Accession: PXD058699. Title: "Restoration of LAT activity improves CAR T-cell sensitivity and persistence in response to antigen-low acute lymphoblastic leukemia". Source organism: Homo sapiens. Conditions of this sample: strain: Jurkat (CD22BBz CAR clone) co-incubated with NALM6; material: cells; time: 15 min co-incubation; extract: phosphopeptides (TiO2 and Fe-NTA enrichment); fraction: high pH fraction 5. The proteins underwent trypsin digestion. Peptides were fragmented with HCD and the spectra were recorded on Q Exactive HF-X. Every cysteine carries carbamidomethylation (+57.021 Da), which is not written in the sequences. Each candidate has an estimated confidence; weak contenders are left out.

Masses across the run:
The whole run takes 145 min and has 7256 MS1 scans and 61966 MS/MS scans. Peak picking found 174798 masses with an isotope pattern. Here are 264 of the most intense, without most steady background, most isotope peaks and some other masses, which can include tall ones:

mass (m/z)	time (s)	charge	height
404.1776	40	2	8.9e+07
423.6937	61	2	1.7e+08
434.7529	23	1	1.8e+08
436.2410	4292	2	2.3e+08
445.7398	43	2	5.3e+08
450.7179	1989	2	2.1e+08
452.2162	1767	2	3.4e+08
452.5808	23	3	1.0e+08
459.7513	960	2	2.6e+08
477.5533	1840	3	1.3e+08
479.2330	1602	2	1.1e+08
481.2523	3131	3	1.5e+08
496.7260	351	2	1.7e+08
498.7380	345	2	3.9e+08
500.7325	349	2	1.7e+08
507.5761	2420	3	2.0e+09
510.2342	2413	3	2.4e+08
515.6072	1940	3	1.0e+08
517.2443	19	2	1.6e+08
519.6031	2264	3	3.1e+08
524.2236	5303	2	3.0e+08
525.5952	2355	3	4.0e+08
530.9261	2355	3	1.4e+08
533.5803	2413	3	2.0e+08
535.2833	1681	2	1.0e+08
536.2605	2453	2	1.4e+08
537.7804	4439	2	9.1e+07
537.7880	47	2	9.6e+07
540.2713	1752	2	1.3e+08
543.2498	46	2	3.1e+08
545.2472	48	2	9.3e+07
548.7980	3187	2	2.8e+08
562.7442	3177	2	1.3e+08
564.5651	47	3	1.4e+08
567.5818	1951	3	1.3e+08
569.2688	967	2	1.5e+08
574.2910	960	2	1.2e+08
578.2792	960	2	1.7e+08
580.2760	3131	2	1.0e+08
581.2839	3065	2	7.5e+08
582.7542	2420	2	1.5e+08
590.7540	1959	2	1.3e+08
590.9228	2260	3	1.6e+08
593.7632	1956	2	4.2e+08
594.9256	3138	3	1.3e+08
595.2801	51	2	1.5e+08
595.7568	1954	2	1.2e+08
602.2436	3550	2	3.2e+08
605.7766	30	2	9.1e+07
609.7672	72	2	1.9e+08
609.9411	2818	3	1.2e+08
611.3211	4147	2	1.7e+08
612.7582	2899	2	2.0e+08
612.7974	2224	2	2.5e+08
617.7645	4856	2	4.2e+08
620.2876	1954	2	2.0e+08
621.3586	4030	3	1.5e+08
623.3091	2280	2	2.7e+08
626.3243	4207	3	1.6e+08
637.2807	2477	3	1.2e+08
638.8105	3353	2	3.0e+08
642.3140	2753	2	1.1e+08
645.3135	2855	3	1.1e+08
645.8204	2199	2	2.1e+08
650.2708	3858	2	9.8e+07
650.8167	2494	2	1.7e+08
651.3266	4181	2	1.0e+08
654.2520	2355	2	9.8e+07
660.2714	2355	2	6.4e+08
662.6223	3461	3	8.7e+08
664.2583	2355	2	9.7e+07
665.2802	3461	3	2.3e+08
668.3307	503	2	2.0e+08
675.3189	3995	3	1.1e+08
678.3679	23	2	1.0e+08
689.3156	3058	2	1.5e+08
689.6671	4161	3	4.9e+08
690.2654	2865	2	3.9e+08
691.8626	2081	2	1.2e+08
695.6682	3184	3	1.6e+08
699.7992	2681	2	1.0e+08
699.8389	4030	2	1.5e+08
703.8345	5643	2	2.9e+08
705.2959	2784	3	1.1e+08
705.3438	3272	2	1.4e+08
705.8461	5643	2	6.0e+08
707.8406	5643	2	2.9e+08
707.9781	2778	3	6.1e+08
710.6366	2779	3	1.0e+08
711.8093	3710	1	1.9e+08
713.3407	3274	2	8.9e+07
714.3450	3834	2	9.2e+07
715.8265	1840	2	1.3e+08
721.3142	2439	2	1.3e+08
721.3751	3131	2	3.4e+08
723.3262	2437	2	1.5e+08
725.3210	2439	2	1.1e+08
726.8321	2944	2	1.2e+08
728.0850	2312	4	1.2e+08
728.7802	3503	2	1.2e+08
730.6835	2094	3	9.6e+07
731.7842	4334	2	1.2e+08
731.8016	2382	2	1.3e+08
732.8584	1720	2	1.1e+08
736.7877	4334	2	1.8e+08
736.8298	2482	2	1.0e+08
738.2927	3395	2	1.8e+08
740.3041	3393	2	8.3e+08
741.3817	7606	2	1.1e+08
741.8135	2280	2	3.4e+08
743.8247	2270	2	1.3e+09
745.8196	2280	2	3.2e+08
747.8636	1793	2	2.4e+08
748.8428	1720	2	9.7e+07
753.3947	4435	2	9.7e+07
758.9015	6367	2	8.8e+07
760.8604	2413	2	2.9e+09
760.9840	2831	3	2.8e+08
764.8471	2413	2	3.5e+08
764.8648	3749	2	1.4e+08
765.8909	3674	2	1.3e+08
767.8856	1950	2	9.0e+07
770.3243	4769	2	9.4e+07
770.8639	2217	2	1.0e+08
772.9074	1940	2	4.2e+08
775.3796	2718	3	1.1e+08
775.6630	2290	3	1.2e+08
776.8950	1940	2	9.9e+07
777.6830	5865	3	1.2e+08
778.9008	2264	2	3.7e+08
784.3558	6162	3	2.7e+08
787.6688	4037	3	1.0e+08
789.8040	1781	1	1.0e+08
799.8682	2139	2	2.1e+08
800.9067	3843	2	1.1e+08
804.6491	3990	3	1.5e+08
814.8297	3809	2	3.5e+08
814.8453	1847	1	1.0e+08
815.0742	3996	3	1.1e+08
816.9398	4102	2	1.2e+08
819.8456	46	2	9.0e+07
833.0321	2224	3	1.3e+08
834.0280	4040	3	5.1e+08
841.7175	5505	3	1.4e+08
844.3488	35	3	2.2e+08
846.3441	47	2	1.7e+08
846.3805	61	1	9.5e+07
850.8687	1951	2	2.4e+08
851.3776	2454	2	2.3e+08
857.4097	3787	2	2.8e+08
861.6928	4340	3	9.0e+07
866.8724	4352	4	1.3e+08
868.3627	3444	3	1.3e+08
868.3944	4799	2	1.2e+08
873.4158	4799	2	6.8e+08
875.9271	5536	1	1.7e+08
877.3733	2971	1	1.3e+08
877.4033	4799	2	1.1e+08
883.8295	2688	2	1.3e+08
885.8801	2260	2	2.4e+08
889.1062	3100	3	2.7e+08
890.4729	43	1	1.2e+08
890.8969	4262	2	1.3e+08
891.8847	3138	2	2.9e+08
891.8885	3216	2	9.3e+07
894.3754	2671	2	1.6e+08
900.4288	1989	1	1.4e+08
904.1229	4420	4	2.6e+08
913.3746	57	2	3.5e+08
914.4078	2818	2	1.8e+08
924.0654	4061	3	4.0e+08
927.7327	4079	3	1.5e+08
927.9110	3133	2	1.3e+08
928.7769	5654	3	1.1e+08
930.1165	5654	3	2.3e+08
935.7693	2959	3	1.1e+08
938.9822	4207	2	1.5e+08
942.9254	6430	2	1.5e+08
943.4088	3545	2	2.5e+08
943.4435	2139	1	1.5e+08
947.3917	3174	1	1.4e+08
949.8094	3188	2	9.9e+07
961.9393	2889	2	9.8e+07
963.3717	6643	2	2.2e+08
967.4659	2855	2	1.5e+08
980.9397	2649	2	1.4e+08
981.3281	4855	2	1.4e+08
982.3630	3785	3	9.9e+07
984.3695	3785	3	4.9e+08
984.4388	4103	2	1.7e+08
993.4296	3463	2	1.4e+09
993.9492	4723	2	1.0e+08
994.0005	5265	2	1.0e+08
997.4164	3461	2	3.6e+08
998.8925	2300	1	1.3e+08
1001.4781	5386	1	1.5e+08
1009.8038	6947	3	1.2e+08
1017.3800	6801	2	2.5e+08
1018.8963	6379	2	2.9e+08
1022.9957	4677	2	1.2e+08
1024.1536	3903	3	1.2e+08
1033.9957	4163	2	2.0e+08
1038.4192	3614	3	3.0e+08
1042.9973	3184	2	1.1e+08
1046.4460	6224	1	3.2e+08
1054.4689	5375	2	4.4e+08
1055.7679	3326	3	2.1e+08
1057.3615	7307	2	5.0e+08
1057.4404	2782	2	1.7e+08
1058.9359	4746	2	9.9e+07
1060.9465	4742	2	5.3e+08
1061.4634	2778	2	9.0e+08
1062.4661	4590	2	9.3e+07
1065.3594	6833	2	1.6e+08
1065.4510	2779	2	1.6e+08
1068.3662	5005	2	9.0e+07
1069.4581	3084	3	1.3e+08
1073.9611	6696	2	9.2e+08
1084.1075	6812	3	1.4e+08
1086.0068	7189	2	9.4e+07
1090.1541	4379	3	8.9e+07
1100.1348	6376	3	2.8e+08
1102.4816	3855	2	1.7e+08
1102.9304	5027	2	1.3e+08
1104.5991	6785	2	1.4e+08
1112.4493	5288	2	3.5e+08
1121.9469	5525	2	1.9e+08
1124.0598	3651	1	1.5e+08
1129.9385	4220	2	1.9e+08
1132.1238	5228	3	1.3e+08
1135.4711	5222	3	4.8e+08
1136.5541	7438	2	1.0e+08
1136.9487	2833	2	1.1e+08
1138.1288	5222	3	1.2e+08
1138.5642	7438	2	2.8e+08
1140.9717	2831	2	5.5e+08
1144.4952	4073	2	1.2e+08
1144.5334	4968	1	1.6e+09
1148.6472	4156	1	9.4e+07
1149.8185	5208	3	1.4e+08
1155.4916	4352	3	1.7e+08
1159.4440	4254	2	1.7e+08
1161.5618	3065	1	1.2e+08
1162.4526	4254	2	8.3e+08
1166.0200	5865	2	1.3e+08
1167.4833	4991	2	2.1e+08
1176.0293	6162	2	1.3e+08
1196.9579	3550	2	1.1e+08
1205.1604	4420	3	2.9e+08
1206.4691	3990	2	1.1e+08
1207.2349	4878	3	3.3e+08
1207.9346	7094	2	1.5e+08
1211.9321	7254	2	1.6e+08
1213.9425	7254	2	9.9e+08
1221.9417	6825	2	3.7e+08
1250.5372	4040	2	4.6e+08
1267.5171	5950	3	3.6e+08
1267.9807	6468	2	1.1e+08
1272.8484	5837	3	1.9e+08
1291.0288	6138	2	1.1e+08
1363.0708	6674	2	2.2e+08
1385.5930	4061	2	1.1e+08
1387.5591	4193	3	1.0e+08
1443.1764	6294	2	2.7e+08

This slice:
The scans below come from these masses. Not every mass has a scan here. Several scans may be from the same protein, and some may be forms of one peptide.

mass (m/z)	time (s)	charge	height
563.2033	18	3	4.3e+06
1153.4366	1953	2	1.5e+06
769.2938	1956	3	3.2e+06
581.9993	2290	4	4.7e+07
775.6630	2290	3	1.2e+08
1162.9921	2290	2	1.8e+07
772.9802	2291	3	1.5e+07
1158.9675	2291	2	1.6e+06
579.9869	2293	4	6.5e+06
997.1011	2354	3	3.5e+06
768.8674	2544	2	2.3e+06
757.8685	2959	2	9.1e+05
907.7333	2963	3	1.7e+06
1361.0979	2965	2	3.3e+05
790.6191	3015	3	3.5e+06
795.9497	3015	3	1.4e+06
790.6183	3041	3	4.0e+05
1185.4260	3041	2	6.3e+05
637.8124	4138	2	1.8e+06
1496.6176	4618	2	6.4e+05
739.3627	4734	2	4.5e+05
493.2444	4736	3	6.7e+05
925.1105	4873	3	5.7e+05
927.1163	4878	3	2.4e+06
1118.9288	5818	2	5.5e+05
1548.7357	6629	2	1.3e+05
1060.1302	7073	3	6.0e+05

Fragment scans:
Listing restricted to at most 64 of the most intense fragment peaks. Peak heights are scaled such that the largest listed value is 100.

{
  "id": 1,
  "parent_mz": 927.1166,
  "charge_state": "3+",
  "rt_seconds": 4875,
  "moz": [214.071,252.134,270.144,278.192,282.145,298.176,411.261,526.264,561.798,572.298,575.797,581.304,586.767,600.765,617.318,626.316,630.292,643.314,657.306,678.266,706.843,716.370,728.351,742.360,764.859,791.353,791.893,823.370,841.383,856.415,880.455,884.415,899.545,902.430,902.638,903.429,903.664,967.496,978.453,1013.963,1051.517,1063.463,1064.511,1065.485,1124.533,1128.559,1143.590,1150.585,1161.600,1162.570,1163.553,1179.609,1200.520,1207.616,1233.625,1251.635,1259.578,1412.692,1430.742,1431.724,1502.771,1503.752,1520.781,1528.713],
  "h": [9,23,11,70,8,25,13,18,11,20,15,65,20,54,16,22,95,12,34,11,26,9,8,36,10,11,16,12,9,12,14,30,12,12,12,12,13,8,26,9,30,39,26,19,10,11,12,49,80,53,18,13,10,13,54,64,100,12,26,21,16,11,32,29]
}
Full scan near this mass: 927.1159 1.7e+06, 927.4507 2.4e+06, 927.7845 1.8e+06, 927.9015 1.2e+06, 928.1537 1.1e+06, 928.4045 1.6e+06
Rank 1: SPLLSASHSGNVTPTAPPYLQESS[Phospho]PR[Label:13C(6)] (confidence 75%); else SPLLSASHSGNVTPTAPPYLQES[Phospho]SPR[Label:13C(6)] (confidence 15%)
From: Type 2 phosphatidylinositol 4,5-bisphosphate 4-phosphatase (PIP4P2, Q8N4L2)
Identified fragments (top candidate):
278.192: y(2)
1259.578: y(10)
630.292: y(10)^2+
1528.713: y(13)
764.859: y(13)^2+
298.176: b(3)
411.261: b(4)
880.455: b(9)
1051.517: b(11)
526.264: b(11)^2+
1150.585: b(12)
575.797: b(12)^2+
1251.635: b(13)
626.316: b(13)^2+
1520.781: b(16)
282.145: y(5)-H3PO4^2+
967.496: y(8)-H3PO4
1161.600: y(10)-H3PO4
581.304: y(10)-H3PO4^2+
1430.742: y(13)-H3PO4
1233.625: b(13)-H2O
617.318: b(13)-H2O^2+
1431.724: b(15)-H2O
716.370: b(15)-H2O^2+
1502.771: b(16)-H2O
1503.752: b(16)-NH3
252.134: internal-PTA-H2O
270.144: internal-PTA

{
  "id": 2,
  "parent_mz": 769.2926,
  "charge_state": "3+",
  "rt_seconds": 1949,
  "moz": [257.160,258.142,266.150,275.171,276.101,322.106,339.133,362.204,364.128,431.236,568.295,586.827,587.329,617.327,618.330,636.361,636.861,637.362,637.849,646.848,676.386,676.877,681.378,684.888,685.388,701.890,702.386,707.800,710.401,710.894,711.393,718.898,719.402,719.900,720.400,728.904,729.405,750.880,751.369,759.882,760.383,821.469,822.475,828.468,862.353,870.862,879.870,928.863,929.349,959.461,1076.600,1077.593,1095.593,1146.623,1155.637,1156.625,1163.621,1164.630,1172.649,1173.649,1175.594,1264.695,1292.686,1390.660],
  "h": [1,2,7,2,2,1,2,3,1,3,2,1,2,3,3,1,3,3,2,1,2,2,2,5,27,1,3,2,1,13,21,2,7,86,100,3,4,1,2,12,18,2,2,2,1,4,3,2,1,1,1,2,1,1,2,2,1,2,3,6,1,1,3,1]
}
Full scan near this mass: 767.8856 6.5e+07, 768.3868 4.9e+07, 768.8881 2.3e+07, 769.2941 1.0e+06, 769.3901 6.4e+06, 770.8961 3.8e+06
Rank 1: SSM[Oxidation]QPDNSSDS[Phospho]DYDLHGAQR (confidence 40%); else SSM[Oxidation]QPDNSS[Phospho]DSDYDLHGAQR (confidence 30%); else SSM[Oxidation]QPDNS[Phospho]SDSDYDLHGAQR (confidence 20%)
From: T-cell surface glycoprotein CD5 (CD5, P06127)
Identified fragments (top candidate):
431.236: y(4)
568.295: y(5)
681.378: y(6)
959.461: y(8)
928.863: y(16)^2+
322.106: b(3)
879.870: y(16)-H3PO4^2+

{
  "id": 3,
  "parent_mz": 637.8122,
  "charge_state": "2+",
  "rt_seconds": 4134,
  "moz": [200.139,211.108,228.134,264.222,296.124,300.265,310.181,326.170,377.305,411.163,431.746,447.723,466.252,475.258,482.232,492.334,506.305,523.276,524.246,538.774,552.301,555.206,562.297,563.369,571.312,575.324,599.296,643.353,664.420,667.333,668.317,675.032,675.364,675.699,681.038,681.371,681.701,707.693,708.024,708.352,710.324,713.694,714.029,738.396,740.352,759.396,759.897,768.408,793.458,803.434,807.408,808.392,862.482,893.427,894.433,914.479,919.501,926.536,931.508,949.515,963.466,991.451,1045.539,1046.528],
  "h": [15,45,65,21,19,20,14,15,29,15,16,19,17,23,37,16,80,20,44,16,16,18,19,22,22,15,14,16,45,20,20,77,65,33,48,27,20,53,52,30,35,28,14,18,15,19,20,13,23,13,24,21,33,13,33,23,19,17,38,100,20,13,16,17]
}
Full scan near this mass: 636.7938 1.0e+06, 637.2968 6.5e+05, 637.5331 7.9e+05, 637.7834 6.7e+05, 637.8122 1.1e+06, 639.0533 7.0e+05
Rank 1: LNSS[Phospho]ETADLLK[Label:2H(4)] (confidence 95%)
From: TATA element modulatory factor (TMF1, P82094)
Identified fragments:
264.222: y(2)
377.305: y(3)
492.334: y(4)
563.369: y(5)
664.420: y(6)
793.458: y(7)
524.246: y(9)^2+
228.134: b(2)
862.482: y(8)-H3PO4
431.746: y(8)-H3PO4^2+
949.515: y(9)-H3PO4
475.258: y(9)-H3PO4^2+
211.108: b(2)-NH3
200.139: a(2)

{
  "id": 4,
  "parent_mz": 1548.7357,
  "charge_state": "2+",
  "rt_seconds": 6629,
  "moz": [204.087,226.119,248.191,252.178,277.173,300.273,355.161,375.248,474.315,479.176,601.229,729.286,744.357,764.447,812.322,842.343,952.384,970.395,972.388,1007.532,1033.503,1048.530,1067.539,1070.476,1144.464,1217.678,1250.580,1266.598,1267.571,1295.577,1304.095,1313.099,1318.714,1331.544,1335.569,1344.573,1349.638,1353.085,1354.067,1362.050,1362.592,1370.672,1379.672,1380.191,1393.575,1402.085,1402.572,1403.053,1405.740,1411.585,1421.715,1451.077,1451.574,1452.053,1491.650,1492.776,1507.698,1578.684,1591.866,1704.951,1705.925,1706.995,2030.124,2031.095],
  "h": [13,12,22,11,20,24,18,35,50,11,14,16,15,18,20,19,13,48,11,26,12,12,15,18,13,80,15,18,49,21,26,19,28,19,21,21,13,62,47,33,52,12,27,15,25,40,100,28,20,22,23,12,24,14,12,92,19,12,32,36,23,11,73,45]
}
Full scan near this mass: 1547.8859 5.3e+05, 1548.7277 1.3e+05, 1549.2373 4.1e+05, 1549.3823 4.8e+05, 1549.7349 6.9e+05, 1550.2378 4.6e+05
Rank 1: S[Phospho]ATPVNCEQPDILVSSTPINEGQTVLDK[Label:2H(4)] (confidence 70%); else SAT[Phospho]PVNCEQPDILVSSTPINEGQTVLDK[Label:2H(4)] (confidence 20%)
From: TATA element modulatory factor (TMF1, P82094)
Identified fragments (top candidate):
764.447: y(7)
1007.532: y(9)
1217.678: y(11)
1318.714: y(12)
1405.740: y(13)
1492.776: y(14)
1591.866: y(15)
1704.951: y(16)
2030.124: y(19)
1370.672: y(25)-NH3^2+
355.161: internal-EQP

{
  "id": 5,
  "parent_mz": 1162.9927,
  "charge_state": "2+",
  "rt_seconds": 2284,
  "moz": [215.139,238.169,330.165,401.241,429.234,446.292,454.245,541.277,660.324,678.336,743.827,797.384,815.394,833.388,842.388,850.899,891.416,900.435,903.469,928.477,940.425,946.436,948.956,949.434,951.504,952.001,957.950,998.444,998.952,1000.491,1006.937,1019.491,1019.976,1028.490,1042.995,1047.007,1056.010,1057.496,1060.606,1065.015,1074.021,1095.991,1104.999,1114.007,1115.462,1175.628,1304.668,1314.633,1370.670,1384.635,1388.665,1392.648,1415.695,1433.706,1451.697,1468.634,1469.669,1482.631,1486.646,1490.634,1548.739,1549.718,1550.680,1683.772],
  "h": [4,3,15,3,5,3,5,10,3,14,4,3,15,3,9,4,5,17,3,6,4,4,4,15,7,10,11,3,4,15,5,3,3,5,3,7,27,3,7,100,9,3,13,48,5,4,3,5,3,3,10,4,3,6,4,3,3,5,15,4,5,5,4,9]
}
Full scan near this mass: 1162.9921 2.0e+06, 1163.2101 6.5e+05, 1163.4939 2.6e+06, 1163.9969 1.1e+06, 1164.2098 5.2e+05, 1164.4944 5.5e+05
Rank 1: TLDVS[Phospho]T[Phospho]DEEDK[Label:2H(4)]IHHSSESK[Label:2H(4)] (confidence 99%)
From: Intron Large complex component GCFC2 (GCFC2, P16383)
Identified fragments:
238.169: y(2)
454.245: y(4)
541.277: y(5)
678.336: y(6)
815.394: y(7)
928.477: y(8)
1060.606: y(9)
1175.628: y(10)
1304.668: y(11)
1433.706: y(12)
1548.739: y(13)
215.139: b(2)
330.165: b(3)
429.234: b(4)
660.324: y(6)-H2O
797.384: y(7)-H2O
1415.695: y(12)-H2O
1006.937: y(17)-H3PO4^2+
401.241: a(4)
1114.007: parent-H3PO4^2+

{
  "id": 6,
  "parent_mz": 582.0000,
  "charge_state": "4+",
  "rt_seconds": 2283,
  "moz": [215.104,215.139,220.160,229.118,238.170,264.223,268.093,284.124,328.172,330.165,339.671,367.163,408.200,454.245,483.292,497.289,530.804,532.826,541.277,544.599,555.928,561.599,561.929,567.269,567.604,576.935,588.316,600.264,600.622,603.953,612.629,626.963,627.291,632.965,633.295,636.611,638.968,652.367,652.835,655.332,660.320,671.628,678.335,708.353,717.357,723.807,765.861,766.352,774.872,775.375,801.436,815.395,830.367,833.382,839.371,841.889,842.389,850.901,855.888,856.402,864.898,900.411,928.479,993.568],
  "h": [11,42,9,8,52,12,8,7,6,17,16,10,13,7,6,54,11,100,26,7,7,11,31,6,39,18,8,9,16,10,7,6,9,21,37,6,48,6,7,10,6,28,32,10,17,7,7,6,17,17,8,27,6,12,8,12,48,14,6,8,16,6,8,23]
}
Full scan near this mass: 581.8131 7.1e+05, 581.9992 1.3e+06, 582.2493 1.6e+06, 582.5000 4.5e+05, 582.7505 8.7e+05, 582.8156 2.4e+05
Same neutral mass as scan 5, in a different charge state and at about the same time. Recurring here: that scan's b(2), b(3), y(2), y(4), y(5), y(6), y(7) and y(8).
Rank 1: TLDVS[Phospho]T[Phospho]DEEDK[Label:2H(4)]IHHSSESK[Label:2H(4)] (confidence 98%)
From: Intron Large complex component GCFC2 (GCFC2, P16383)
Identified fragments:
238.170: y(2)
454.245: y(4)
541.277: y(5)
678.335: y(6)
339.671: y(6)^2+
815.395: y(7)
408.200: y(7)^2+
928.479: y(8)
530.804: y(9)^2+
588.316: y(10)^2+
652.835: y(11)^2+
717.357: y(12)^2+
774.872: y(13)^2+
215.139: b(2)
330.165: b(3)
220.160: y(2)-H2O
660.320: y(6)-H2O
708.353: y(12)-H2O^2+
765.861: y(13)-H2O^2+
766.352: y(13)-NH3^2+
775.375: y(13)^2+ M+1

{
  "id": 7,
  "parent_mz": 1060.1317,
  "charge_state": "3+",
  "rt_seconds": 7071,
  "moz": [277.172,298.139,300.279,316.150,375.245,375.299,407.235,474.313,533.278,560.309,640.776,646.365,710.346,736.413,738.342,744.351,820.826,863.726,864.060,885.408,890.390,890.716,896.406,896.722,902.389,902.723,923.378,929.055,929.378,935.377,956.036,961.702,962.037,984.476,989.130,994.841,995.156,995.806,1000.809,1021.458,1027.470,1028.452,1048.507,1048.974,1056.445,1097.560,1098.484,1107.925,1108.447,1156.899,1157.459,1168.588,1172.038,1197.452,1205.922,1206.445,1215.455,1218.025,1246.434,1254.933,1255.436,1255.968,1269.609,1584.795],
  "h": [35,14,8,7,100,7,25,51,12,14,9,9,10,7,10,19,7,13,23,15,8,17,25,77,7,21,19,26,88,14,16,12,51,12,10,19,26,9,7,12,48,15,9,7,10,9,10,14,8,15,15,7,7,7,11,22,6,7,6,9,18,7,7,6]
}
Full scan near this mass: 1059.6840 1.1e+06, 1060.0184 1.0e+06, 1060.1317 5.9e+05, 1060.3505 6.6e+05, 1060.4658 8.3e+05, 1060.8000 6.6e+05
Rank 1: DSLLDGHFVLATLSDTDSHS[Phospho]QDLGS[Phospho]PER[Label:13C(6)] (confidence 80%); else DSLLDGHFVLATLSDTDS[Phospho]HSQDLGS[Phospho]PER[Label:13C(6)] (confidence 10%)
From: Cell cycle checkpoint control protein RAD9A (RAD9A, Q99638)
Identified fragments (top candidate):
407.235: y(3)
316.150: b(3)
738.342: b(7)
885.408: b(8)
984.476: b(9)
1097.560: b(10)
1168.588: b(11)
1584.795: b(15)
1218.025: b(22)^2+
533.278: y(5)-H3PO4
646.365: y(6)-H3PO4
1056.445: y(9)-H3PO4
640.776: y(11)-H3PO4^2+
1048.974: y(19)-H3PO4^2+
1098.484: y(20)-H3PO4^2+
1172.038: y(21)-H3PO4^2+
298.139: b(3)-H2O
710.346: a(7)
1027.470: parent-H3PO4^3+

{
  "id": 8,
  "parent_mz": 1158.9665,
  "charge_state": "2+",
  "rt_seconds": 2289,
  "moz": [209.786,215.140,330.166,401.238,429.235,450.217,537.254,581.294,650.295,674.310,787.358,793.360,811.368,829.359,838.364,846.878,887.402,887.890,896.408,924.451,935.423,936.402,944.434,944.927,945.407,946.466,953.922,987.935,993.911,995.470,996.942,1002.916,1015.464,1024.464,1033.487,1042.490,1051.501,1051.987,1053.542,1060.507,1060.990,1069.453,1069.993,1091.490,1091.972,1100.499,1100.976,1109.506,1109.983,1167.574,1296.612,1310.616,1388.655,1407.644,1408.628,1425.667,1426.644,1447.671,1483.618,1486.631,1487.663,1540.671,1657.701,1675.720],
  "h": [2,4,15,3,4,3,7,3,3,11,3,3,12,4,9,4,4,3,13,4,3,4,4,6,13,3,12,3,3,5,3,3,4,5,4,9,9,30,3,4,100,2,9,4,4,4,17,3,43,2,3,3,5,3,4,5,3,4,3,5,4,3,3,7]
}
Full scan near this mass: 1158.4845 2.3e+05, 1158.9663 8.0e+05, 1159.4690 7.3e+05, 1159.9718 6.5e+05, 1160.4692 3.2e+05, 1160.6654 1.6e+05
Relative to scan 5, this peptide measures about 8.05 Da lighter. Recurring here: scan 5's b(2), b(3) and b(4). Shifted by that mass: scan 5's y(10) to 1167.574, y(11) to 1296.612, y(12) to 1425.667, y(13) to 1540.671.
Rank 1: TLDVS[Phospho]T[Phospho]DEEDKIHHSSESK (confidence 99%)
From: Intron Large complex component GCFC2 (GCFC2, P16383)
Identified fragments:
450.217: y(4)
537.254: y(5)
674.310: y(6)
811.368: y(7)
924.451: y(8)
1167.574: y(10)
1296.612: y(11)
1425.667: y(12)
1540.671: y(13)
215.140: b(2)
330.166: b(3)
429.235: b(4)
793.360: y(7)-H2O
1407.644: y(12)-H2O
1408.628: y(12)-NH3
945.407: y(16)-H3PO4^2+
1002.916: y(17)-H3PO4^2+
401.238: a(4)
1109.983: parent-H3PO4^2+

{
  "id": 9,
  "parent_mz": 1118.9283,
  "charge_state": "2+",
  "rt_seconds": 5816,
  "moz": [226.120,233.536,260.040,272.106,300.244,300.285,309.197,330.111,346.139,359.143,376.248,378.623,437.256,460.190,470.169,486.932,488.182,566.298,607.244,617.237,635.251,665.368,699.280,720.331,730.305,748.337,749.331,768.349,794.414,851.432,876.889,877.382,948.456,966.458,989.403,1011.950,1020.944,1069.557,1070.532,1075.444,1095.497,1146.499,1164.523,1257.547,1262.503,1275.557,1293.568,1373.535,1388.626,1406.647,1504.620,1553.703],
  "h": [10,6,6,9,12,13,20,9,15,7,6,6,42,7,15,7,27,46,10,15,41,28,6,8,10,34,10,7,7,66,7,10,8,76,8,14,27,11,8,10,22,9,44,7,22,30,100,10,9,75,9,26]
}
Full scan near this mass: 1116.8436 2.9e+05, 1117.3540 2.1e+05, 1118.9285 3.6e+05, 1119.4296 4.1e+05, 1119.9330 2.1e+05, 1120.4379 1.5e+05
Rank 1: ASMS[Phospho]EFLES[Phospho]EDGEVEQQR[Label:13C(6)] (confidence 55%); else AS[Phospho]MSEFLES[Phospho]EDGEVEQQR[Label:13C(6)] (confidence 45%)
From: Polycomb protein SUZ12 (SUZ12, Q15022)
Identified fragments (top candidate):
309.197: y(2)
437.256: y(3)
566.298: y(4)
665.368: y(5)
794.414: y(6)
851.432: y(7)
966.458: y(8)
1095.497: y(9)
1262.503: y(10)
1504.620: y(12)
948.456: y(8)-H2O
1164.523: y(10)-H3PO4
1293.568: y(11)-H3PO4
1373.535: y(11)-H2O
1406.647: y(12)-H3PO4
1553.703: y(13)-H3PO4
272.106: b(3)-H2O
359.143: b(4)-H3PO4
488.182: b(5)-H3PO4
635.251: b(6)-H3PO4
748.337: b(7)-H3PO4
877.382: b(8)-H3PO4

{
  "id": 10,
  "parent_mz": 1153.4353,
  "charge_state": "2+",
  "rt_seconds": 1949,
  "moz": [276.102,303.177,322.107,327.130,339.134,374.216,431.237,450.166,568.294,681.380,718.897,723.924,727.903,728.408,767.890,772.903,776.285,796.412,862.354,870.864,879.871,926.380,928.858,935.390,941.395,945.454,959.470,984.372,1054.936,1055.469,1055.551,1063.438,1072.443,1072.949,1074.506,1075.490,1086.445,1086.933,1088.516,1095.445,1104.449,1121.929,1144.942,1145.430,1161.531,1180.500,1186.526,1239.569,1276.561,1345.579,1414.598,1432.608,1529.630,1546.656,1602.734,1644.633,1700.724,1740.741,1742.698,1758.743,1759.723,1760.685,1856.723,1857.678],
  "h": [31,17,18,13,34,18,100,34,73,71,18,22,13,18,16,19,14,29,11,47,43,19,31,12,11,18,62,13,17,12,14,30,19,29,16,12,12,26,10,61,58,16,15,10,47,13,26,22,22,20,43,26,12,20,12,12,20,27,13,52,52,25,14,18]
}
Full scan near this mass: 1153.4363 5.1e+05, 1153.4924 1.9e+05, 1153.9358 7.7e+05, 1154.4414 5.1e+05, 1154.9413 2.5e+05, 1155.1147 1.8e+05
Rank 1: SSM[Oxidation]QPDNSS[Phospho]DSDYDLHGAQR (confidence 95%)
From: T-cell surface glycoprotein CD5 (CD5, P06127)
Identified fragments:
303.177: y(2)
374.216: y(3)
431.237: y(4)
568.294: y(5)
681.380: y(6)
796.412: y(7)
959.470: y(8)
1074.506: y(9)
1161.531: y(10)
1276.561: y(11)
1644.633: y(14)
1856.723: y(16)
928.858: y(16)^2+
322.107: b(3)
450.166: b(4)
776.285: b(7)
1345.579: y(12)-H3PO4
1432.608: y(13)-H3PO4
1546.656: y(14)-H3PO4
1758.743: y(16)-H3PO4
879.871: y(16)-H3PO4^2+
984.372: y(17)-NH3^2+
1104.449: parent-H3PO4^2+
276.102: internal-M[Oxidation]Q
327.130: internal-PDN

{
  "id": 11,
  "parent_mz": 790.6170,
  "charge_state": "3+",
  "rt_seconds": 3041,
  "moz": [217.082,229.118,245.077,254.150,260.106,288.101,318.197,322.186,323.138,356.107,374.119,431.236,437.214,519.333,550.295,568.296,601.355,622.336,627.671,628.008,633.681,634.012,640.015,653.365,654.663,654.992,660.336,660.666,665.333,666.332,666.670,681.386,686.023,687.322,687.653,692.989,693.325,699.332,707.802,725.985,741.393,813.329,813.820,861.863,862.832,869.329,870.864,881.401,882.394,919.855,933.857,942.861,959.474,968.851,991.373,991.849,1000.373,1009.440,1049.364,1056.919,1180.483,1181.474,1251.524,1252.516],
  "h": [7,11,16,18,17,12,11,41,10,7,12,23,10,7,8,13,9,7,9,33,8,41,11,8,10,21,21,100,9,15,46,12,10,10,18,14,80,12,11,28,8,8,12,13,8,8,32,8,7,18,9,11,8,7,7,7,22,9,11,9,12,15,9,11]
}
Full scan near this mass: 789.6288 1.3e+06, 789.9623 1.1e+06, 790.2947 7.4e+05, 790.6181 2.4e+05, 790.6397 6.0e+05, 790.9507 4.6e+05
Rank 1: SSMQPDNSS[Phospho]DS[Phospho]DYDLHGAQR (confidence 35%); else SSMQPDNS[Phospho]SDS[Phospho]DYDLHGAQR (confidence 30%); else SSMQPDNS[Phospho]S[Phospho]DSDYDLHGAQR (confidence 25%)
From: T-cell surface glycoprotein CD5 (CD5, P06127)
Identified fragments (top candidate):
431.236: y(4)
568.296: y(5)
681.386: y(6)
959.474: y(8)
968.851: y(16)^2+
813.820: y(14)-H3PO4^2+
919.855: y(16)-H3PO4^2+
288.101: b(3)-H2O
1049.364: b(19)-H3PO4^2+

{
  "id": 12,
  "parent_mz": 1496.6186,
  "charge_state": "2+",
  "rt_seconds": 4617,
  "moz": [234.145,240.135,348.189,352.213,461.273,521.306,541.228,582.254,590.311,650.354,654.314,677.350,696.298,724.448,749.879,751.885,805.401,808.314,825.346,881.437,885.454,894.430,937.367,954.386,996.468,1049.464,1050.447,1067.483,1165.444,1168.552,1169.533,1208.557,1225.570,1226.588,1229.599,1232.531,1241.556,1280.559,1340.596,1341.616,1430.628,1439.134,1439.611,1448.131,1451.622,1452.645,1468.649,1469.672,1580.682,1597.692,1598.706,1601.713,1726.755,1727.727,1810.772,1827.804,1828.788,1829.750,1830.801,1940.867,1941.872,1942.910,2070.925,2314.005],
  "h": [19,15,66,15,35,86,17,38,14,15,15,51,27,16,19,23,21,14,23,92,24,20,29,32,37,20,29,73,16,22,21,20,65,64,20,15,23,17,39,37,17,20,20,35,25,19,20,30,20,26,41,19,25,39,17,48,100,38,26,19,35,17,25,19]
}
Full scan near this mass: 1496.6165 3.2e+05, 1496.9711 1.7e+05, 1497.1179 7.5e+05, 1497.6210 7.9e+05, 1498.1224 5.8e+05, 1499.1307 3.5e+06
Rank 1: GES[Phospho]ASPANEEITEEQNGTAN[Deamidated]GFSEINSK picked at isotope +1 (confidence 90%)
From: Polycomb protein SUZ12 (SUZ12, Q15022)
Identified fragments:
234.145: y(2)
348.189: y(3)
461.273: y(4)
590.311: y(5)
677.350: y(6)
881.437: y(8)
996.468: y(9)
1168.552: y(11)
1225.570: y(12)
1165.444: b(11)
1208.557: y(12)-NH3
582.254: b(7)-H3PO4
696.298: b(8)-H3PO4
825.346: b(9)-H3PO4
954.386: b(10)-H3PO4
541.228: internal-PANEE
654.314: internal-PANEEI

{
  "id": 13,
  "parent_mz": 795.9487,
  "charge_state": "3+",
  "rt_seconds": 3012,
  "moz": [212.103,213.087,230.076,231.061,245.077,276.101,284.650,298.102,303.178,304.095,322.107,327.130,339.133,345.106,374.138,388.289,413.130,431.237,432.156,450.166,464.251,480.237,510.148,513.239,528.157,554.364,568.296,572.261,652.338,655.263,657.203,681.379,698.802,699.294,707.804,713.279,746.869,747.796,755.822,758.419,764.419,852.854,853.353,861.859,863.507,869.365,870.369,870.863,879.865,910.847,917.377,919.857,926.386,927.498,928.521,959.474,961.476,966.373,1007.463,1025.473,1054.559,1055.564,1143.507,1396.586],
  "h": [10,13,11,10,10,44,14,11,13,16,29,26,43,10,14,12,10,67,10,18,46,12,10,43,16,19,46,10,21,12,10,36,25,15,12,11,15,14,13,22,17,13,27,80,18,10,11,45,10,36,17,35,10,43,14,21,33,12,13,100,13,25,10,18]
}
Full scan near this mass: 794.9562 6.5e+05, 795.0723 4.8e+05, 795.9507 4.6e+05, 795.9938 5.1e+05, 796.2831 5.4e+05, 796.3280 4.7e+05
Rank 1: SSM[Oxidation]QPDNSS[Phospho]DS[Phospho]DYDLHGAQR (confidence 45%); else SSM[Oxidation]QPDNS[Phospho]SDS[Phospho]DYDLHGAQR (confidence 40%); else other (confidence 15%)
From: T-cell surface glycoprotein CD5 (CD5, P06127)
Identified fragments (top candidate):
303.178: y(2)
431.237: y(4)
568.296: y(5)
284.650: y(5)^2+
681.379: y(6)
959.474: y(8)
480.237: y(8)^2+
322.107: b(3)
450.166: b(4)
572.261: y(10)-H3PO4^2+
713.279: y(12)-H3PO4^2+
919.857: y(16)-H3PO4^2+
304.095: b(3)-H2O
432.156: b(4)-H2O
327.130: internal-PDN

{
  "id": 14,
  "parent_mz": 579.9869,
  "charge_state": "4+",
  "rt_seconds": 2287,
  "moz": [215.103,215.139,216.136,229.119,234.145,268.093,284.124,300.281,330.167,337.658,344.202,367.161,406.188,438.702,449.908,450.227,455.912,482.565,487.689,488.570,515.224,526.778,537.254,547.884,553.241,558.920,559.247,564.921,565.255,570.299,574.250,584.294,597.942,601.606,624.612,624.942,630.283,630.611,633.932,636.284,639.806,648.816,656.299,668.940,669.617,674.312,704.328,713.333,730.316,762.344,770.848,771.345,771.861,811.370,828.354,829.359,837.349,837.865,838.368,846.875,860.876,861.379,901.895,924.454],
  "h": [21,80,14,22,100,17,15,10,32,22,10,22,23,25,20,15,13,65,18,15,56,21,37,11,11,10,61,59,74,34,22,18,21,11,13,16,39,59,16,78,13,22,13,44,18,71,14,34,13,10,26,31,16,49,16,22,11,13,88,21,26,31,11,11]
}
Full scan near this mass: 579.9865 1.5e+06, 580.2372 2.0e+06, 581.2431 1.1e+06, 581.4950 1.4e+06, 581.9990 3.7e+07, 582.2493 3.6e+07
The same neutral mass as scan 8, in a different charge state and at about the same time. Recurring here: scan 8's b(2), b(3), y(5), y(6), y(7) and y(8).
Rank 1: TLDVS[Phospho]T[Phospho]DEEDKIHHSSESK (confidence 98%)
From: Intron Large complex component GCFC2 (GCFC2, P16383)
Identified fragments:
234.145: y(2)
537.254: y(5)
674.312: y(6)
337.658: y(6)^2+
811.370: y(7)
406.188: y(7)^2+
924.454: y(8)
526.778: y(9)^2+
584.294: y(10)^2+
648.816: y(11)^2+
713.333: y(12)^2+
770.848: y(13)^2+
215.139: b(2)
330.167: b(3)
216.136: y(2)-H2O
656.299: y(6)-H2O
639.806: y(11)-H2O^2+
704.328: y(12)-H2O^2+
771.345: y(13)^2+ M+1

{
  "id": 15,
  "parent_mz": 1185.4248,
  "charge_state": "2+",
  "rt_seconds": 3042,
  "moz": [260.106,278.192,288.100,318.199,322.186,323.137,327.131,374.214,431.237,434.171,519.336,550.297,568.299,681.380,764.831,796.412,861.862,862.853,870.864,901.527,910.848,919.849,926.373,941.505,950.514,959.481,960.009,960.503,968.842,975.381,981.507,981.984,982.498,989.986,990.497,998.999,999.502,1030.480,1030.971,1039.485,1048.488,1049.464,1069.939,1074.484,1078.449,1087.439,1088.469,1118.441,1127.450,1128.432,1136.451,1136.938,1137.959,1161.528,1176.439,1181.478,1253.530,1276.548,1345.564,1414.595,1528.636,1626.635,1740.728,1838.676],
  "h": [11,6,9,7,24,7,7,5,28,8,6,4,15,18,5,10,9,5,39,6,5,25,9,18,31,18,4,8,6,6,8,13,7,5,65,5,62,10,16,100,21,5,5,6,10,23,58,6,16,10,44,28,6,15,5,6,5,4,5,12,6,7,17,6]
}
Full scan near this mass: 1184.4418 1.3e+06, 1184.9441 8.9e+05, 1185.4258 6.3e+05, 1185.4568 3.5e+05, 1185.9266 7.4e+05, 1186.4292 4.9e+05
Relative to scan 10, this peptide measures about 63.98 Da heavier. The peaks in common include that scan's y(4), y(5), y(6), y(7), y(8), y(9), y(10) and y(11).
Rank 1: SSMQPDNS[Phospho]S[Phospho]DSDYDLHGAQR (confidence 99%)
From: T-cell surface glycoprotein CD5 (CD5, P06127)
Identified fragments:
374.214: y(3)
431.237: y(4)
568.299: y(5)
681.380: y(6)
796.412: y(7)
959.481: y(8)
1074.484: y(9)
1161.528: y(10)
1276.548: y(11)
968.842: y(16)^2+
434.171: b(4)
1345.564: y(12)-H3PO4
1626.635: y(14)-H3PO4
1838.676: y(16)-H3PO4
919.849: y(16)-H3PO4^2+
288.100: b(3)-H2O
1136.451: parent-H3PO4^2+
1176.439: parent-H2O^2+
327.131: internal-PDN

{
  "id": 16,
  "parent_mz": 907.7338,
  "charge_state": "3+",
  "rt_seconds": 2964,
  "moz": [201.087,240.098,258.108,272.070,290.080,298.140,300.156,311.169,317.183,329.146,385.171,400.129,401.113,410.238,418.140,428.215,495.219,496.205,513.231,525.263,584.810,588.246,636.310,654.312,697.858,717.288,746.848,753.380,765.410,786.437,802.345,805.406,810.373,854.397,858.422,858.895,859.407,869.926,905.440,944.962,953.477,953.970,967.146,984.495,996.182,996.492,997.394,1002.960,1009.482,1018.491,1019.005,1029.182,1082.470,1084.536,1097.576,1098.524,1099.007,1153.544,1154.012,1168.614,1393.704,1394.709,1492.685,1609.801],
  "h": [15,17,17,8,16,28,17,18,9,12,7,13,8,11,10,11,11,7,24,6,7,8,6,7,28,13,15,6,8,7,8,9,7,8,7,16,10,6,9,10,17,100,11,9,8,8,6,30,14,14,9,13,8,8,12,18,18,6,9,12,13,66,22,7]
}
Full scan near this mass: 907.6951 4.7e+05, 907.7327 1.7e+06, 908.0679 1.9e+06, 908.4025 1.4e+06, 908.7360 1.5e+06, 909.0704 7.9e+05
Rank 1: VAEQCEPAESQPEALS[Phospho]EK[Label:2H(4)]EDVCK[Label:2H(4)] (confidence 99%)
From: TATA element modulatory factor (TMF1, P82094)
Identified fragments:
311.169: y(2)
410.238: y(3)
525.263: y(4)
654.312: y(5)
1082.470: y(8)
1492.685: y(12)
746.848: y(12)^2+
854.397: y(14)^2+
1002.960: y(17)^2+
300.156: b(3)
428.215: b(4)
588.246: b(5)
717.288: b(6)
984.495: y(8)-H3PO4
1097.576: y(9)-H3PO4
1168.614: y(10)-H3PO4
584.810: y(10)-H3PO4^2+
1394.709: y(12)-H3PO4
697.858: y(12)-H3PO4^2+
1609.801: y(14)-H3PO4
805.406: y(14)-H3PO4^2+
869.926: y(15)-H3PO4^2+
905.440: y(16)-H3PO4^2+
953.970: y(17)-H3PO4^2+
1018.491: y(18)-H3PO4^2+
997.394: b(9)-NH3
201.087: internal-AE
240.098: internal-EQ-H2O
258.108: internal-EQ
272.070: internal-CE-H2O
290.080: internal-CE
298.140: internal-EPA
329.146: internal-AEQ
385.171: internal-PAES
400.129: internal-EQC-H2O
418.140: internal-EQC
513.231: internal-PAESQ

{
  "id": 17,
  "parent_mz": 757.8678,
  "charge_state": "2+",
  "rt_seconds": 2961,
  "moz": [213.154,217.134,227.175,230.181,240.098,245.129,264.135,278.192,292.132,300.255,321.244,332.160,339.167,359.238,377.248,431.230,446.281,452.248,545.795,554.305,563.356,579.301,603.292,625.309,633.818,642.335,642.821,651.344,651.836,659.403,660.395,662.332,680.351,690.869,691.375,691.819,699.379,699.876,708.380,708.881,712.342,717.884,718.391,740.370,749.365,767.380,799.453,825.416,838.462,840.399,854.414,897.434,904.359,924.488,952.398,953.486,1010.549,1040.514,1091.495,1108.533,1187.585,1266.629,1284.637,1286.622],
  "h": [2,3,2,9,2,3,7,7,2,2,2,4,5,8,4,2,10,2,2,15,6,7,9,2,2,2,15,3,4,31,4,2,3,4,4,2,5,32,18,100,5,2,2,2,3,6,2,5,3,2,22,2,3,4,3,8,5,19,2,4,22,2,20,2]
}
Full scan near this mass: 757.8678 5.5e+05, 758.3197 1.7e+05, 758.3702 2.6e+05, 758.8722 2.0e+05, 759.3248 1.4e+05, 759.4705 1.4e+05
Rank 1: K[Label:2H(4)]PFSVSSTPTMS[Phospho]R[Label:13C(6)] (confidence 55%); else K[Label:2H(4)]PFSVSSTPT[Phospho]MSR[Label:13C(6)] (confidence 40%)
From: TATA element modulatory factor (TMF1, P82094)
Identified fragments (top candidate):
952.398: y(8)
691.819: y(12)^2+
230.181: b(2)
377.248: b(3)
563.356: b(5)
838.462: b(8)
579.301: y(5)-H3PO4
680.351: y(6)-H3PO4
767.380: y(7)-H3PO4
854.414: y(8)-H3PO4
953.486: y(9)-H3PO4
1040.514: y(10)-H3PO4
1187.585: y(11)-H3PO4
1284.637: y(12)-H3PO4
642.821: y(12)-H3PO4^2+
213.154: b(2)-NH3
359.238: b(3)-H2O
446.281: b(4)-H2O
708.881: parent-H3PO4^2+
749.365: parent-NH3^2+
217.134: internal-PF-CO
245.129: internal-PF
332.160: internal-PFS
431.230: internal-PFSV

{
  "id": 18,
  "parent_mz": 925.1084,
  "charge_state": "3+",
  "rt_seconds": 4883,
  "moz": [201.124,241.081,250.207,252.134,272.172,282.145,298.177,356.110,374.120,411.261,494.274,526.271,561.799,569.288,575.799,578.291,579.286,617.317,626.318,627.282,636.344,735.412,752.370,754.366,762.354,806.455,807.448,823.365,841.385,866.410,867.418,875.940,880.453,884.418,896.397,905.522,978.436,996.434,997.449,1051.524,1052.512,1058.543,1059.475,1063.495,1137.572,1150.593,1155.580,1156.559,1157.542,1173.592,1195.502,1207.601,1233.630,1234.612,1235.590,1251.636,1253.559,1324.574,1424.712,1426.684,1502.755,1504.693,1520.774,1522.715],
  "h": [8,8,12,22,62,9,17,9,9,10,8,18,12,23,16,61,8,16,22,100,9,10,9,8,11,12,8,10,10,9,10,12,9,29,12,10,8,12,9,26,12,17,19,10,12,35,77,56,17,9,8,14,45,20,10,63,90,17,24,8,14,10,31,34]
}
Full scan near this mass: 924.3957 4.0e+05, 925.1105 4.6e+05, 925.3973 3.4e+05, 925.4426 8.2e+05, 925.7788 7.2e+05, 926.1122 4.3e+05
Rank 1: SPLLSASHSGNVTPTAPPYLQESS[Phospho]PR (confidence 75%); else SPLLSASHSGNVTPTAPPYLQES[Phospho]SPR (confidence 10%)
From: Type 2 phosphatidylinositol 4,5-bisphosphate 4-phosphatase (PIP4P2, Q8N4L2)
Identified fragments (top candidate):
272.172: y(2)
896.397: y(7)
1253.559: y(10)
627.282: y(10)^2+
1324.574: y(11)
1522.715: y(13)
1059.475: y(19)^2+
298.177: b(3)
411.261: b(4)
880.453: b(9)
1051.524: b(11)
526.271: b(11)^2+
1150.593: b(12)
575.799: b(12)^2+
1251.636: b(13)
626.318: b(13)^2+
1520.774: b(16)
1058.543: y(9)-H3PO4
1155.580: y(10)-H3PO4
578.291: y(10)-H3PO4^2+
1424.712: y(13)-H3PO4
1504.693: y(13)-H2O
1233.630: b(13)-H2O
1234.612: b(13)-NH3
617.317: b(13)-H2O^2+
1502.755: b(16)-H2O
752.370: b(16)-NH3^2+
201.124: internal-LS

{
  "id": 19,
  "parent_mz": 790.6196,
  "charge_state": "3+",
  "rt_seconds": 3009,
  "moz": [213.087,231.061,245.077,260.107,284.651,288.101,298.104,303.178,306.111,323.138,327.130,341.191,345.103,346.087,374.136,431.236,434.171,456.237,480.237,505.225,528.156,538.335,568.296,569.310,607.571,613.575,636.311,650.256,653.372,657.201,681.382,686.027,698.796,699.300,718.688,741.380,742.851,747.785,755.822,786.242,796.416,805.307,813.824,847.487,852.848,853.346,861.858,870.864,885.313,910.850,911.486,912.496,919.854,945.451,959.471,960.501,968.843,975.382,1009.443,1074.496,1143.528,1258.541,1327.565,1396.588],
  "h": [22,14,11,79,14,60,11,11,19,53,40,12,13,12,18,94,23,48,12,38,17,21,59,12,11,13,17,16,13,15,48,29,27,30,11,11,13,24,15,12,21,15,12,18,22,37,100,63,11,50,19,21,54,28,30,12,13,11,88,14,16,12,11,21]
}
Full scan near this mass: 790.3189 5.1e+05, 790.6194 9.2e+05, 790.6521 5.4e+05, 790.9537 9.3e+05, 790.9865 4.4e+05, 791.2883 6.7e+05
Rank 1: SSMQPDNSS[Phospho]DS[Phospho]DYDLHGAQR (confidence 45%); else SSMQPDNS[Phospho]SDS[Phospho]DYDLHGAQR (confidence 45%); else SSMQPDNS[Phospho]S[Phospho]DSDYDLHGAQR (confidence 5%)
From: T-cell surface glycoprotein CD5 (CD5, P06127)
Identified fragments (top candidate):
303.178: y(2)
431.236: y(4)
568.296: y(5)
284.651: y(5)^2+
681.382: y(6)
341.191: y(6)^2+
959.471: y(8)
480.237: y(8)^2+
1074.496: y(9)
968.843: y(16)^2+
306.111: b(3)
434.171: b(4)
1143.528: y(10)-H3PO4
1258.541: y(11)-H3PO4
919.854: y(16)-H3PO4^2+
288.101: b(3)-H2O
327.130: internal-PDN

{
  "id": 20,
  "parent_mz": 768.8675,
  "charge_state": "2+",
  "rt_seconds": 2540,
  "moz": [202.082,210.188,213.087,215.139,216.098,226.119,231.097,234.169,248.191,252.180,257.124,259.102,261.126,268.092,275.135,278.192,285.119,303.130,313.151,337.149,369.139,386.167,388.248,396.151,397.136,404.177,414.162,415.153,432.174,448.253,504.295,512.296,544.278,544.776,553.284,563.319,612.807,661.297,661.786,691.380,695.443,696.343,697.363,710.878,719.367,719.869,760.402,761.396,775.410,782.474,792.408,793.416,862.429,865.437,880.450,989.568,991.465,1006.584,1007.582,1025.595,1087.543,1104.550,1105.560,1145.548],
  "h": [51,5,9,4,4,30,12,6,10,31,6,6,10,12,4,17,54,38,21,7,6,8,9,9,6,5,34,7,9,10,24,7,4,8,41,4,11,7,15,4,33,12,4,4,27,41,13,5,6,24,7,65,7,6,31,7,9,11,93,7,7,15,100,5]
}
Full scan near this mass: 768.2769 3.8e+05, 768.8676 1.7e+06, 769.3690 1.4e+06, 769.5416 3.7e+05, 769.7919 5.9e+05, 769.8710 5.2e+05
Rank 1: SNTEPQSPPIAS[Phospho]PK[Label:2H(4)] (confidence 99%)
From: TATA element modulatory factor (TMF1, P82094)
Identified fragments:
248.191: y(2)
793.416: y(7)
880.450: y(8)
1105.560: y(10)
553.284: y(10)^2+
202.082: b(2)
303.130: b(3)
432.174: b(4)
388.248: y(4)-H3PO4
695.443: y(7)-H3PO4
775.410: y(7)-H2O
782.474: y(8)-H3PO4
1007.582: y(10)-H3PO4
1087.543: y(10)-H2O
504.295: y(10)-H3PO4^2+
544.278: y(10)-H2O^2+
544.776: y(10)-NH3^2+
285.119: b(3)-H2O
414.162: b(4)-H2O
275.135: a(3)
404.177: a(4)
213.087: internal-TE-H2O
216.098: internal-NT
226.119: internal-PQ
231.097: internal-TE
313.151: internal-PQS

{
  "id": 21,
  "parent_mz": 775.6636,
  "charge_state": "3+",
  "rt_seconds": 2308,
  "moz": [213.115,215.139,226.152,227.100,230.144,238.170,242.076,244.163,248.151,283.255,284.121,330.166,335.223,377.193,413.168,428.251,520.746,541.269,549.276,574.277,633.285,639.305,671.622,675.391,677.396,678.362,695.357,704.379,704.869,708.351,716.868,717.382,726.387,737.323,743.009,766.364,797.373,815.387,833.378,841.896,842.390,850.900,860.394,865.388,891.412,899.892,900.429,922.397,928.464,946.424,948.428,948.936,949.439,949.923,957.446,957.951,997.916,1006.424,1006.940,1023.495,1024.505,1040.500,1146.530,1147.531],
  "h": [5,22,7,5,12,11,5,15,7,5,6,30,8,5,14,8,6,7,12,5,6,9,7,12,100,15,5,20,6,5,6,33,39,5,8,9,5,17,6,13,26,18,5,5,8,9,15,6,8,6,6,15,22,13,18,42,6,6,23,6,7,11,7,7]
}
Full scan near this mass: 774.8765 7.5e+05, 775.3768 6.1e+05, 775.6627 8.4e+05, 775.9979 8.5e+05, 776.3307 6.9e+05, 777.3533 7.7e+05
Same neutral mass as scan 5, at another charge and at about the same time. Recurring here: scan 5's b(2), b(3), y(2), y(5), y(7) and y(8).
Rank 1: TLDVS[Phospho]T[Phospho]DEEDK[Label:2H(4)]IHHSSESK[Label:2H(4)] (confidence 75%); else TLDVS[Phospho]TDEEDK[Label:2H(4)]IHHS[Phospho]SESK[Label:2H(4)] (confidence 10%); else other (confidence 15%)
From: Intron Large complex component GCFC2 (GCFC2, P16383)
Identified fragments (top candidate):
238.170: y(2)
541.269: y(5)
815.387: y(7)
928.464: y(8)
865.388: y(14)^2+
215.139: b(2)
330.166: b(3)
797.373: y(7)-H2O
708.351: y(12)-H2O^2+
766.364: y(13)-NH3^2+
899.892: y(15)-H3PO4^2+
949.439: y(16)-H3PO4^2+
1006.940: y(17)-H3PO4^2+
743.009: parent-H3PO4^3+

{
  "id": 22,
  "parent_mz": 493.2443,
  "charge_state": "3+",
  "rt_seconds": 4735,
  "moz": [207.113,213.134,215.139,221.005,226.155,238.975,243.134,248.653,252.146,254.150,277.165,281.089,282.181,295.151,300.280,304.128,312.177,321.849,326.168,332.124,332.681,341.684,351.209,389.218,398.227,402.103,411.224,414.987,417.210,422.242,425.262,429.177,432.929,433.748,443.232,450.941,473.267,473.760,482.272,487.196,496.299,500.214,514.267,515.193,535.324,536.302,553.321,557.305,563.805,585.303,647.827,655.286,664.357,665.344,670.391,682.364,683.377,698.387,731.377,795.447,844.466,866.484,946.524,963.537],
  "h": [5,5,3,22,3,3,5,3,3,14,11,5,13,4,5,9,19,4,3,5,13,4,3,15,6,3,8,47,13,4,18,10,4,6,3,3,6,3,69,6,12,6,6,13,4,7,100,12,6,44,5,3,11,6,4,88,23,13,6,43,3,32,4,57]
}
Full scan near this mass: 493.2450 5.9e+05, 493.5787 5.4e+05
Rank 1: LS[Phospho]AYPALEGALHR (confidence 99%)
From: T-cell surface glycoprotein CD5 (CD5, P06127)
Identified fragments:
312.177: y(2)
425.262: y(3)
213.134: y(3)^2+
496.299: y(4)
248.653: y(4)^2+
553.321: y(5)
277.165: y(5)^2+
682.364: y(6)
341.684: y(6)^2+
795.447: y(7)
398.227: y(7)^2+
866.484: y(8)
433.748: y(8)^2+
963.537: y(9)
482.272: y(9)^2+
563.805: y(10)^2+
281.089: b(2)
515.193: b(4)
295.151: y(2)-NH3
664.357: y(6)-H2O
332.681: y(6)-H2O^2+
389.218: y(7)-H2O^2+
473.267: y(9)-H2O^2+
473.760: y(9)-NH3^2+
254.150: b(3)-H3PO4
417.210: b(4)-H3PO4
514.267: b(5)-H3PO4
585.303: b(6)-H3PO4
698.387: b(7)-H3PO4
487.196: a(4)
215.139: internal-LE-CO
243.134: internal-LE
282.181: internal-PAL
402.103: internal-S[Phospho]AY
411.224: internal-PALE

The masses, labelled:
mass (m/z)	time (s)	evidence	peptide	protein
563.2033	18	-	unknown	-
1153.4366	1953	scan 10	SSM[Oxidation]QPDNSS[Phospho]DSDYDLHGAQR	CD5
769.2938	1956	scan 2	SSM[Oxidation]QPDNSSDS[Phospho]DYDLHGAQR (site uncertain)	CD5
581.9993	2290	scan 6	TLDVS[Phospho]T[Phospho]DEEDK[Label:2H(4)]IHHSSESK[Label:2H(4)]	GCFC2
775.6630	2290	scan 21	TLDVS[Phospho]T[Phospho]DEEDK[Label:2H(4)]IHHSSESK[Label:2H(4)] (site uncertain)	GCFC2
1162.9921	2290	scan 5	TLDVS[Phospho]T[Phospho]DEEDK[Label:2H(4)]IHHSSESK[Label:2H(4)]	GCFC2
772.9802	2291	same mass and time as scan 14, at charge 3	TLDVS[Phospho]T[Phospho]DEEDKIHHSSESK	GCFC2
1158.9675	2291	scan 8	TLDVS[Phospho]T[Phospho]DEEDKIHHSSESK	GCFC2
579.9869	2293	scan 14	TLDVS[Phospho]T[Phospho]DEEDKIHHSSESK	GCFC2
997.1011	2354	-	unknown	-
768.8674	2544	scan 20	SNTEPQSPPIAS[Phospho]PK[Label:2H(4)]	TMF1
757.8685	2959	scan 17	K[Label:2H(4)]PFSVSSTPTMS[Phospho]R[Label:13C(6)] (site uncertain)	TMF1
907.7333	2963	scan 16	VAEQCEPAESQPEALS[Phospho]EK[Label:2H(4)]EDVCK[Label:2H(4)]	TMF1
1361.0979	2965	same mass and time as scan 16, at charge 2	VAEQCEPAESQPEALS[Phospho]EK[Label:2H(4)]EDVCK[Label:2H(4)]	TMF1
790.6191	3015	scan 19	SSMQPDNSS[Phospho]DS[Phospho]DYDLHGAQR (site uncertain)	CD5
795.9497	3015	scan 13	SSM[Oxidation]QPDNSS[Phospho]DS[Phospho]DYDLHGAQR (site uncertain)	CD5
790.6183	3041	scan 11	SSMQPDNSS[Phospho]DS[Phospho]DYDLHGAQR (site uncertain)	CD5
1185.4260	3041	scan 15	SSMQPDNS[Phospho]S[Phospho]DSDYDLHGAQR	CD5
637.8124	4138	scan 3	LNSS[Phospho]ETADLLK[Label:2H(4)]	TMF1
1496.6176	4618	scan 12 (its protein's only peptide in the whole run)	GES[Phospho]ASPANEEITEEQNGTAN[Deamidated]GFSEINSK picked at isotope +1	SUZ12 (rests on one peptide)
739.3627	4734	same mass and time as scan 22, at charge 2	LS[Phospho]AYPALEGALHR	CD5
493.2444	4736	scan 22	LS[Phospho]AYPALEGALHR	CD5
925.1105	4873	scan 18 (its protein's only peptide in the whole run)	SPLLSASHSGNVTPTAPPYLQESS[Phospho]PR (site uncertain)	PIP4P2 (rests on one peptide)
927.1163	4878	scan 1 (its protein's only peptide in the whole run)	SPLLSASHSGNVTPTAPPYLQESS[Phospho]PR[Label:13C(6)] (site uncertain)	PIP4P2 (rests on one peptide)
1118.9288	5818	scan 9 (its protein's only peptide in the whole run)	ASMS[Phospho]EFLES[Phospho]EDGEVEQQR[Label:13C(6)] (site uncertain)	SUZ12 (rests on one peptide)
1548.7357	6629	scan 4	S[Phospho]ATPVNCEQPDILVSSTPINEGQTVLDK[Label:2H(4)] (site uncertain)	TMF1
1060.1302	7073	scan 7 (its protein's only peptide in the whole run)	DSLLDGHFVLATLSDTDSHS[Phospho]QDLGS[Phospho]PER[Label:13C(6)] (site uncertain)	RAD9A (rests on one peptide)

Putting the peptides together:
- Scans 2, 10, 11, 13, 15, 19 and 22: 2 peptides of T-cell surface glycoprotein CD5 (CD5, P06127). These scans cover residues 462-494 of its 495 residues.
- Scans 3, 4, 16, 17 and 20: 5 peptides of TATA element modulatory factor (TMF1, P82094). These scans cover residues 66-79, 399-449, 539-549 and 922-934 of its 1093 residues.
- Scans 9 and 12: 2 peptides of Polycomb protein SUZ12 (SUZ12, Q15022). These scans cover residues 538-555 and 691-718 of its 739 residues.